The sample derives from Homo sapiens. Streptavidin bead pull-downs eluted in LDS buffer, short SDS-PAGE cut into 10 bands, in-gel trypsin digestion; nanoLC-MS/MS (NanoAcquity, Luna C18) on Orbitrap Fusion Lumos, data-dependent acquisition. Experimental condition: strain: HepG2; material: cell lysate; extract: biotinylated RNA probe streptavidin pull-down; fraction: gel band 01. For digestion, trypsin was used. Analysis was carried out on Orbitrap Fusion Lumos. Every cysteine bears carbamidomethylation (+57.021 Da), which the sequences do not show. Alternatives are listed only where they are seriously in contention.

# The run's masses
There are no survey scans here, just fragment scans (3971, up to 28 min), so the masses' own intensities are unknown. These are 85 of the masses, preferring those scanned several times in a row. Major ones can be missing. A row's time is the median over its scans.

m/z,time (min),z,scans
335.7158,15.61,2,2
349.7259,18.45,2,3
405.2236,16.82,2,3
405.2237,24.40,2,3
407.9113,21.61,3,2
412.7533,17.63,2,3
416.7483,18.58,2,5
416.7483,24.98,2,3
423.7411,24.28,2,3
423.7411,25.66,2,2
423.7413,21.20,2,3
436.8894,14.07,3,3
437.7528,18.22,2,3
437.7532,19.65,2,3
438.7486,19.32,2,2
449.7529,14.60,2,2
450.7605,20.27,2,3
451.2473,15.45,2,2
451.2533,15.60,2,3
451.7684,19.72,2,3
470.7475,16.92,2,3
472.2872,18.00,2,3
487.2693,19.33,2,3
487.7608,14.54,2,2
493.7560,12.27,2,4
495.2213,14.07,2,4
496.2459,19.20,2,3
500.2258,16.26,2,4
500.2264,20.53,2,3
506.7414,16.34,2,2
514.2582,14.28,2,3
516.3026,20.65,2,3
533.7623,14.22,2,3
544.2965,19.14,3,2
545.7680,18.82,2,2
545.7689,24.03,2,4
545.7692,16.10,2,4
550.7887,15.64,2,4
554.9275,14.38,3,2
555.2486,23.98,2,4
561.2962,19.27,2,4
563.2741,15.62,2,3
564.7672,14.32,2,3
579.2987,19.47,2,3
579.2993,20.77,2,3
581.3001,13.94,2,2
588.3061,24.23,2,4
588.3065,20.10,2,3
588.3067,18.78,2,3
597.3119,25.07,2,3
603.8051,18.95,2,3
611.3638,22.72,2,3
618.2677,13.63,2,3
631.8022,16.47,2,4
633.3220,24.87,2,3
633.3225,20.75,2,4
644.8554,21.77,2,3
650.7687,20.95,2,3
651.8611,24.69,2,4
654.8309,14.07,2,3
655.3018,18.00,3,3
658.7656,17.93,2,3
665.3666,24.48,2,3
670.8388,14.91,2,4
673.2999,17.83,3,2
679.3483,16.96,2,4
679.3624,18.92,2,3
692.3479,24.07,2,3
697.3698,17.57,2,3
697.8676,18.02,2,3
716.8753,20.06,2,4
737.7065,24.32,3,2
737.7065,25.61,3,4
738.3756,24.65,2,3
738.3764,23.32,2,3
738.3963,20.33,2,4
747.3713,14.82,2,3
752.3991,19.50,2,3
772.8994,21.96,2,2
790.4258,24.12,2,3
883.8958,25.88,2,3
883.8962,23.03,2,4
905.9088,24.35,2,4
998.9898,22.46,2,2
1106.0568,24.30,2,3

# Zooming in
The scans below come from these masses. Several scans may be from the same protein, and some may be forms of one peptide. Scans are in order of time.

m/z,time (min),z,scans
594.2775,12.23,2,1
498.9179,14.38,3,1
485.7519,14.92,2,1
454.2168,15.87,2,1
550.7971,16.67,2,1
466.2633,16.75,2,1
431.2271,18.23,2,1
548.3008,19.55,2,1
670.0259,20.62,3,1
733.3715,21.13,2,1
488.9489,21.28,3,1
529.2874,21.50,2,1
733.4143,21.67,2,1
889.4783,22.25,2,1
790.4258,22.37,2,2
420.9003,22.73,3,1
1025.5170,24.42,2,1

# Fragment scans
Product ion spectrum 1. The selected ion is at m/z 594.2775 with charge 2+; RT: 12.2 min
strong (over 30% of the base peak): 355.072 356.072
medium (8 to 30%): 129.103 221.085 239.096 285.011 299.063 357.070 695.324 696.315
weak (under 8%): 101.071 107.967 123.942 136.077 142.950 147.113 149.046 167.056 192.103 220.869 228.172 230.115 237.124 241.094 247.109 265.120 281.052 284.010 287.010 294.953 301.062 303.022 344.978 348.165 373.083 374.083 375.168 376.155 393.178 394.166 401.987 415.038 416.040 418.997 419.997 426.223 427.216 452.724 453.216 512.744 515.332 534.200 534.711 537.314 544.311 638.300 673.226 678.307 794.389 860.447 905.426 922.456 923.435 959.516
Interpretation: YTQ(+0.98)VGPDHNR
ID confidence: moderate
Not ruled out: YTQVGPDHNR picked at isotope +1, very weak
Assignments for the first candidate:
  426.223 y3
  638.300 y5
  695.324 y6
  348.165 y6++
  794.389 y7
  923.435 y8
  512.744 y9++
  265.120 b2
  394.166 b3
  678.307 y6-NH3
  905.426 y8-H2O
  453.216 y8-H2O++
  247.109 b2-H2O
  376.155 b3-H2O
  237.124 a2
  136.077 Y immonium

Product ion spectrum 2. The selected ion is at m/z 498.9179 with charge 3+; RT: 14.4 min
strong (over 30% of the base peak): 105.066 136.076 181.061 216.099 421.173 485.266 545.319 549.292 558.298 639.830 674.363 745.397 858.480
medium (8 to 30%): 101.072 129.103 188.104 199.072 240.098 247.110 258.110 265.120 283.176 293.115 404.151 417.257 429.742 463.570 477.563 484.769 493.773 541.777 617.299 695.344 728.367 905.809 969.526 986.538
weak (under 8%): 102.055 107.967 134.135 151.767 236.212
Interpretation: none found

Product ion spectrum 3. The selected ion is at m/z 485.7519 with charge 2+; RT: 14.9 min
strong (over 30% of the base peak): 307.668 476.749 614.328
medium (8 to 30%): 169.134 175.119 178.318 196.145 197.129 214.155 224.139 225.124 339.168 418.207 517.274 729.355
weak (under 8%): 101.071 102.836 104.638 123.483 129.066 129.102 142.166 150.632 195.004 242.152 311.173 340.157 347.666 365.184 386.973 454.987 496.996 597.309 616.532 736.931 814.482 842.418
Interpretation: QLDPVNER
ID confidence: very strong
Assignments:
  175.119 y1
  418.207 y3
  517.274 y4
  614.328 y5
  307.668 y5++
  729.355 y6
  365.184 y6++
  242.152 b2
  597.309 y5-NH3
  224.139 b2-H2O
  225.124 b2-NH3
  339.168 b3-H2O
  340.157 b3-NH3
  101.071 a1
  214.155 a2
  476.749 p-H2O++
  169.134 int(PV-CO)
  197.129 int(PV)
  311.173 int(PVN)

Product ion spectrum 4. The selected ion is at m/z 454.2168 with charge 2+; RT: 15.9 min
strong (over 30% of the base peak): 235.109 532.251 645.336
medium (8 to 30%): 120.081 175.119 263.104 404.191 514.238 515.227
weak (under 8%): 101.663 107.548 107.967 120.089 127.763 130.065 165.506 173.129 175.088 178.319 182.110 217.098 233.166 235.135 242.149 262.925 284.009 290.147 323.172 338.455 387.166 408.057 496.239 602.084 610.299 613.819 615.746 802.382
Interpretation: DFIQNDR
ID confidence: very strong
Assignments:
  175.119 y1
  290.147 y2
  404.191 y3
  532.251 y4
  645.336 y5
  323.172 y5++
  263.104 b2
  387.166 y3-NH3
  514.238 y4-H2O
  515.227 y4-NH3
  235.109 a2
  242.149 int(IQ)
  120.081 F immonium

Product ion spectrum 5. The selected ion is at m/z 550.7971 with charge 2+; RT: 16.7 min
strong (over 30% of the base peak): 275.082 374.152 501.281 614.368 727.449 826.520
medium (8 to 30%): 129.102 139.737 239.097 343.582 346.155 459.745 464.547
Interpretation: CNVIITQPR
ID confidence: very strong
Assignments:
  501.281 y4
  614.368 y5
  727.449 y6
  826.520 y7
  275.082 b2
  374.152 b3
  346.155 a3

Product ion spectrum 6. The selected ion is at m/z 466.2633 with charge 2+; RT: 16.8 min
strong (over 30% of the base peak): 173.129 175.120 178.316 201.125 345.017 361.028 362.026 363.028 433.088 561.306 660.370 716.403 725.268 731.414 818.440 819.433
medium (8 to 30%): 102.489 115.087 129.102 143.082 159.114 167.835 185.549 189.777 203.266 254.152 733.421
Interpretation: ISAVSVAER
ID confidence: strong
Assignments:
  175.120 y1
  561.306 y5
  660.370 y6
  731.414 y7
  818.440 y8
  201.125 b2
  254.152 b3-H2O
  173.129 a2

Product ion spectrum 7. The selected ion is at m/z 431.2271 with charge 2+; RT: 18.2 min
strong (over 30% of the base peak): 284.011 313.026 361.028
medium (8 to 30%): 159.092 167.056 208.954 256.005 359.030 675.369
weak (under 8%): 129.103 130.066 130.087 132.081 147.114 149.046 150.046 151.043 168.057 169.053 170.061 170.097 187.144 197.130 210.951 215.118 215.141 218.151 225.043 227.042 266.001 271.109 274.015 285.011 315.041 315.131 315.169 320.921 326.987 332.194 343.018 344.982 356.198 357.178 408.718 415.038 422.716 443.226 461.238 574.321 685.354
Interpretation: WTLENAK
ID confidence: strong
Assignments:
  147.114 y1
  218.151 y2
  332.194 y3
  461.238 y4
  574.321 y5
  675.369 y6
  129.103 y1-H2O
  130.087 y1-NH3
  315.169 y3-NH3
  443.226 y4-H2O
  422.716 p-NH3++
  159.092 W immonium

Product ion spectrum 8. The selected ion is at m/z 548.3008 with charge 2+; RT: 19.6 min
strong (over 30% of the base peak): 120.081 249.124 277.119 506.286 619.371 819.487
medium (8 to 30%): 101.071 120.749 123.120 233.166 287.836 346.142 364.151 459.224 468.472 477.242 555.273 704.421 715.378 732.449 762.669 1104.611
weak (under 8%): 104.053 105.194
Interpretation: FESILPRPH
ID confidence: very strong
Assignments:
  506.286 y4
  619.371 y5
  732.449 y6
  819.487 y7
  277.119 b2
  364.151 b3
  477.242 b4
  346.142 b3-H2O
  459.224 b4-H2O
  249.124 a2
  120.081 F immonium

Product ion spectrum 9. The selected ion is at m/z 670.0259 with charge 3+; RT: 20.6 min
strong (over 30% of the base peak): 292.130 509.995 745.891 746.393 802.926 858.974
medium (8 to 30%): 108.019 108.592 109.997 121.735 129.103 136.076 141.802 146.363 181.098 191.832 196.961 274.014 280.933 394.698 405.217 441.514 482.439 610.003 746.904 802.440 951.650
Interpretation: YQILPLHSQ(+0.98)IPREEQR
ID confidence: very weak
Not ruled out: YQILPLHSQIPREEQ(+0.98)R, very weak
Assignments for the first candidate:
  745.891 y12++
  802.440 y13++
  858.974 y14++
  292.130 b2
  405.217 b3
  136.076 Y immonium
  746.393 y12++ 13C

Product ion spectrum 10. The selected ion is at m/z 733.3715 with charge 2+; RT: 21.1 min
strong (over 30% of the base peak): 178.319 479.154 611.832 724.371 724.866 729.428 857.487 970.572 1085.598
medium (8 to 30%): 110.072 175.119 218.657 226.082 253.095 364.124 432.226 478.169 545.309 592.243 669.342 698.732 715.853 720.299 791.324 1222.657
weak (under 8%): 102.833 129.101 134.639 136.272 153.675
Interpretation: QDHDLQAILQER
ID confidence: very strong
Assignments:
  175.119 y1
  432.226 y3
  545.309 y4
  729.428 y6
  857.487 y7
  970.572 y8
  1085.598 y9
  1222.657 y10
  611.832 y10++
  669.342 y11++
  226.082 b2-H2O
  364.124 b3-NH3
  478.169 b4-H2O
  479.154 b4-NH3
  592.243 b5-NH3
  720.299 b6-NH3
  724.371 p-H2O++
  724.866 p-NH3++
  253.095 int(DH)
  110.072 H immonium

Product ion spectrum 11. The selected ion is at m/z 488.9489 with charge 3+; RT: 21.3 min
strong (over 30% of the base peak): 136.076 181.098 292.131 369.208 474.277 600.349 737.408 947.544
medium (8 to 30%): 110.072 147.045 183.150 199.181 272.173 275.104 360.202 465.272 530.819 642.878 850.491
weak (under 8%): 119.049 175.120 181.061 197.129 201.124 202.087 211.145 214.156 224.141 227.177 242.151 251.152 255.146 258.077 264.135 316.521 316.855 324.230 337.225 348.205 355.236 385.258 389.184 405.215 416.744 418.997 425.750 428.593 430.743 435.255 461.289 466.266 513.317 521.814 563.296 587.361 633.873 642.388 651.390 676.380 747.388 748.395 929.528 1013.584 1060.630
Interpretation: YQILPLHSQIPR
ID confidence: very strong
Assignments:
  175.120 y1
  272.173 y2
  385.258 y3
  513.317 y4
  600.349 y5
  737.408 y6
  369.208 y6++
  850.491 y7
  425.750 y7++
  947.544 y8
  474.277 y8++
  1060.630 y9
  530.819 y9++
  587.361 y10++
  651.390 y11++
  292.131 b2
  405.215 b3
  255.146 y2-NH3
  360.202 y6-H2O++
  416.744 y7-H2O++
  929.528 y8-H2O
  465.272 y8-H2O++
  521.814 y9-H2O++
  642.388 y11-H2O++
  642.878 y11-NH3++
  275.104 b2-NH3
  264.135 a2
  183.150 int(LP-CO)
  199.181 int(IL-CO)
  211.145 int(LP)
  214.156 int(QI-CO)
  227.177 int(IL)
  242.151 int(QI)
  251.152 int(LH)
  324.230 int(ILP)
  348.205 int(PLH)
  355.236 int(QIL)
  461.289 int(LPLH)
  563.296 int(PLHSQ)
  676.380 int(PLHSQI)
  110.072 H immonium
  136.076 Y immonium

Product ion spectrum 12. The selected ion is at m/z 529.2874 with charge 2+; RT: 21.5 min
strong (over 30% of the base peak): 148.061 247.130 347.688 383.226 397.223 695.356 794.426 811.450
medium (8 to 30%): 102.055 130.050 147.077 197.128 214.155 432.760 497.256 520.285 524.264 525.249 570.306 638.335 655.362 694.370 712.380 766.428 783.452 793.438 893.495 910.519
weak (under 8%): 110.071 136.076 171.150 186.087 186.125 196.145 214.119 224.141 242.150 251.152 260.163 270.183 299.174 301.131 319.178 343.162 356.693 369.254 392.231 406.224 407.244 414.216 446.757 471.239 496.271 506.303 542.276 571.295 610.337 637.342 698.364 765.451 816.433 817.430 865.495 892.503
Interpretation: QLYHLGVVE
ID confidence: very strong
Assignments:
  148.061 y1
  247.130 y2
  816.433 y7
  242.150 b2
  542.276 b4
  655.362 b5
  712.380 b6
  356.693 b6++
  811.450 b7
  406.224 b7++
  910.519 b8
  130.050 y1-H2O
  224.141 b2-H2O
  524.264 b4-H2O
  525.249 b4-NH3
  637.342 b5-H2O
  638.335 b5-NH3
  319.178 b5-H2O++
  694.370 b6-H2O
  695.356 b6-NH3
  347.688 b6-H2O++
  793.438 b7-H2O
  794.426 b7-NH3
  397.223 b7-H2O++
  892.503 b8-H2O
  893.495 b8-NH3
  446.757 b8-H2O++
  214.155 a2
  783.452 a7
  520.285 p-H2O++
  251.152 int(HL)
  270.183 int(LGV)
  301.131 int(YH)
  407.244 int(HLGV)
  414.216 int(LYH)
  471.239 int(YHLG)
  102.055 E immonium
  110.071 H immonium
  136.076 Y immonium

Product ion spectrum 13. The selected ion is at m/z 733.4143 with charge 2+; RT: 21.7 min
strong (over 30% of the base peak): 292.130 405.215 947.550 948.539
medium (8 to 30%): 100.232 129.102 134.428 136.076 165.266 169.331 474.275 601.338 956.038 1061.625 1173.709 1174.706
Compared with scan 11, the neutral mass is about 0.99 Da heavier. Shared peaks include that scan's b2 and b3. Shifted by that mass: scan 11's y5 to 601.338, y8 to 948.539, y9 to 1061.625.
Interpretation: YQILPLHSQ(+0.98)IPR
ID confidence: moderate
Assignments:
  601.338 y5
  948.539 y8
  1061.625 y9
  1174.706 y10
  292.130 b2
  405.215 b3
  136.076 Y immonium

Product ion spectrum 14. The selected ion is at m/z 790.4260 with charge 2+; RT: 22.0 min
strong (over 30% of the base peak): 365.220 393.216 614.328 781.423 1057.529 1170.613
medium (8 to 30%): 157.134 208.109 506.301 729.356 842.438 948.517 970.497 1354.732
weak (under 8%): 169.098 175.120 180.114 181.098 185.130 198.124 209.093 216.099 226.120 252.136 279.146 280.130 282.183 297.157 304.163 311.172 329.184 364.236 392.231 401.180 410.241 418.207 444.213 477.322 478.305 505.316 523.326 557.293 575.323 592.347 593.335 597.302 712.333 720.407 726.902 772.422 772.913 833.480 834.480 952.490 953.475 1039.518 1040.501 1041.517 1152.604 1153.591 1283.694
Against scan 3, the neutral mass is about 609.35 Da heavier. The peaks in common include that scan's y1, y3, y5 and y6.
Interpretation: QPAIISQLDPVNER
ID confidence: very strong
Assignments:
  175.120 y1
  304.163 y2
  418.207 y3
  614.328 y5
  729.356 y6
  842.438 y7
  970.497 y8
  1057.529 y9
  1170.613 y10
  1283.694 y11
  1354.732 y12
  226.120 b2
  297.157 b3
  410.241 b4
  523.326 b5
  401.180 y3-NH3
  597.302 y5-NH3
  712.333 y6-NH3
  952.490 y8-H2O
  953.475 y8-NH3
  1039.518 y9-H2O
  1040.501 y9-NH3
  1152.604 y10-H2O
  1153.591 y10-NH3
  208.109 b2-H2O
  209.093 b2-NH3
  279.146 b3-H2O
  280.130 b3-NH3
  392.231 b4-H2O
  393.216 b4-NH3
  505.316 b5-H2O
  506.301 b5-NH3
  592.347 b6-H2O
  593.335 b6-NH3
  720.407 b7-H2O
  834.480 b8-NH3
  948.517 b9-H2O
  198.124 a2
  781.423 p-H2O++
  157.134 int(AI-CO)
  169.098 int(PA)
  185.130 int(AI)
  216.099 int(SQ)
  282.183 int(PAI)
  311.172 int(PVN)
  329.184 int(ISQ)
  444.213 int(SQLD)

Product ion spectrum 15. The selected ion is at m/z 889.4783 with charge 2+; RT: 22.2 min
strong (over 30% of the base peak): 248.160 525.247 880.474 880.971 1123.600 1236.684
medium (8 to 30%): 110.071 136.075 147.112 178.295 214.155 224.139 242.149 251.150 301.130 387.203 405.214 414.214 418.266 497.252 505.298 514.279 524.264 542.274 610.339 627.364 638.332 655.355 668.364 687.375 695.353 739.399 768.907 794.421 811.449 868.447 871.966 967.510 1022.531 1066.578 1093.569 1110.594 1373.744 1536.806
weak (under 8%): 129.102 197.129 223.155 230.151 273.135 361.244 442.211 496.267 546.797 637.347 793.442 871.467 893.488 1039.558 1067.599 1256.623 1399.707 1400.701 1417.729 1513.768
Against scan 12, this peptide measures about 720.38 Da heavier. Shared peaks include scan 12's b2, b4, b5 and b7. Shifted by that mass: that scan's y1 to 868.447 (y8 here), y2 to 967.510 (y9 here), y7 to 1536.806 (y14 here).
Interpretation: QLYHLGVVEAYSGLTK
ID confidence: very strong
Assignments:
  147.112 y1
  248.160 y2
  361.244 y3
  418.266 y4
  505.298 y5
  668.364 y6
  739.399 y7
  868.447 y8
  967.510 y9
  1066.578 y10
  1123.600 y11
  1236.684 y12
  1373.744 y13
  687.375 y13++
  1536.806 y14
  768.907 y14++
  242.149 b2
  405.214 b3
  542.274 b4
  655.355 b5
  811.449 b7
  1039.558 b9
  1110.594 b10
  129.102 y1-H2O
  230.151 y2-H2O
  224.139 b2-H2O
  387.203 b3-H2O
  524.264 b4-H2O
  525.247 b4-NH3
  637.347 b5-H2O
  638.332 b5-NH3
  695.353 b6-NH3
  793.442 b7-H2O
  794.421 b7-NH3
  893.488 b8-NH3
  1022.531 b9-NH3
  1093.569 b10-NH3
  546.797 b10-H2O++
  1256.623 b11-NH3
  1399.707 b13-H2O
  1513.768 b14-NH3
  214.155 a2
  514.279 a4
  627.364 a5
  880.474 p-H2O++
  880.971 p-NH3++
  223.155 int(HL-CO)
  251.150 int(HL)
  273.135 int(YH-CO)
  301.130 int(YH)
  414.214 int(LYH)
  110.071 H immonium
  136.075 Y immonium
  1400.701 b13-H2O 13C

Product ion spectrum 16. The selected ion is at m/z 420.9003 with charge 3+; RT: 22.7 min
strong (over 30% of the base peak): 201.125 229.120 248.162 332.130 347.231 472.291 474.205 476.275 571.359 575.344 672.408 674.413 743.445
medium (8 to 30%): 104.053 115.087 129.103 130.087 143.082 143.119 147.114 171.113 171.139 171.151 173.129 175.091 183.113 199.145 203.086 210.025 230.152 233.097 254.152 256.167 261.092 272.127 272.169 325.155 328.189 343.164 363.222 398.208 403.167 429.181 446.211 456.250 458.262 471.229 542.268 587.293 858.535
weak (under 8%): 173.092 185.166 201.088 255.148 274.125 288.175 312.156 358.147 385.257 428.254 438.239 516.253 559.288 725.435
Interpretation: AAMEALVVEVTK
ID confidence: very strong
Assignments:
  147.114 y1
  248.162 y2
  347.231 y3
  476.275 y4
  575.344 y5
  288.175 y5++
  674.413 y6
  858.535 y8
  143.082 b2
  274.125 b3
  403.167 b4
  474.205 b5
  587.293 b6
  129.103 y1-H2O
  130.087 y1-NH3
  230.152 y2-H2O
  458.262 y4-H2O
  115.087 a2
  446.211 a5
  171.151 int(VV-CO)
  173.092 int(EA-CO)
  173.129 int(VT-CO)
  175.091 int(AM-CO)
  183.113 int(VT-H2O)
  199.145 int(VV)
  201.088 int(EA)
  201.125 int(VT)
  203.086 int(AM)
  229.120 int(VE)
  233.097 int(ME-CO)
  261.092 int(ME)
  328.189 int(VVE)
  332.130 int(AME)
  104.053 M immonium

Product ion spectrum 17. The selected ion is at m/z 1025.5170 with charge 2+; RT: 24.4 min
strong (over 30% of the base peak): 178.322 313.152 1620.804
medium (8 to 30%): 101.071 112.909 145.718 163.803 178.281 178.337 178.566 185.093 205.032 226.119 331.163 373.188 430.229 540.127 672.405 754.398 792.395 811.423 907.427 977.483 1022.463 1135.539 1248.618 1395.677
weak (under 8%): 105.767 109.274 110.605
Interpretation: TTQVPQFILDDFIQNDR
ID confidence: very strong
Assignments:
  792.395 y6
  907.427 y7
  1022.463 y8
  1135.539 y9
  1248.618 y10
  1395.677 y11
  1620.804 y13
  331.163 b3
  430.229 b4
  185.093 b2-H2O
  313.152 b3-H2O
  226.119 int(PQ)
  373.188 int(PQF)
  101.071 Q immonium

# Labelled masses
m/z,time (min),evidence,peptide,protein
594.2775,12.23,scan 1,YTQ(+0.98)VGPDHNR (uncertain),DHX9
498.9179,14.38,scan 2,no label,-
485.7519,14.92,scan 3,QLDPVNER,DHX9
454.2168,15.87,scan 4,DFIQNDR,DHX9
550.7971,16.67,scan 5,CNVIITQPR,DHX30
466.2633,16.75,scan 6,ISAVSVAER,DHX9
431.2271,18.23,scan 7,WTLENAK,DHX9
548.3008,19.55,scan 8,FESILPRPH,DHX9
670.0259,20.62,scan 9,YQILPLHSQ(+0.98)IPREEQR (only a guess),"DHX9, if the peptide is right"
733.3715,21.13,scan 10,QDHDLQAILQER,DHX9
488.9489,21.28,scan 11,YQILPLHSQIPR,DHX9
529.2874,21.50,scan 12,QLYHLGVVE,DHX9
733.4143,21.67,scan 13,YQILPLHSQ(+0.98)IPR (uncertain),"DHX9, if the peptide is right"
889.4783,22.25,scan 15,QLYHLGVVEAYSGLTK,DHX9
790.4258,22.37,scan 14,QPAIISQLDPVNER,DHX9
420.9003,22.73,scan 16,AAMEALVVEVTK,DHX9
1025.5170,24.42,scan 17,TTQVPQFILDDFIQNDR,DHX9

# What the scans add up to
- Scans 1, 3, 4, 6, 7, 8, 10, 11, 12, 14, 15, 16 and 17: 13 peptides of ATP-dependent RNA helicase A (DHX9, Q08211). These scans cover residues 176-182, 200-209, 249-264, 374-385, 418-434, 448-456, 475-483, 681-692 and 1105-1130 of its 1270 residues. Scans 9 and 13 may belong here too.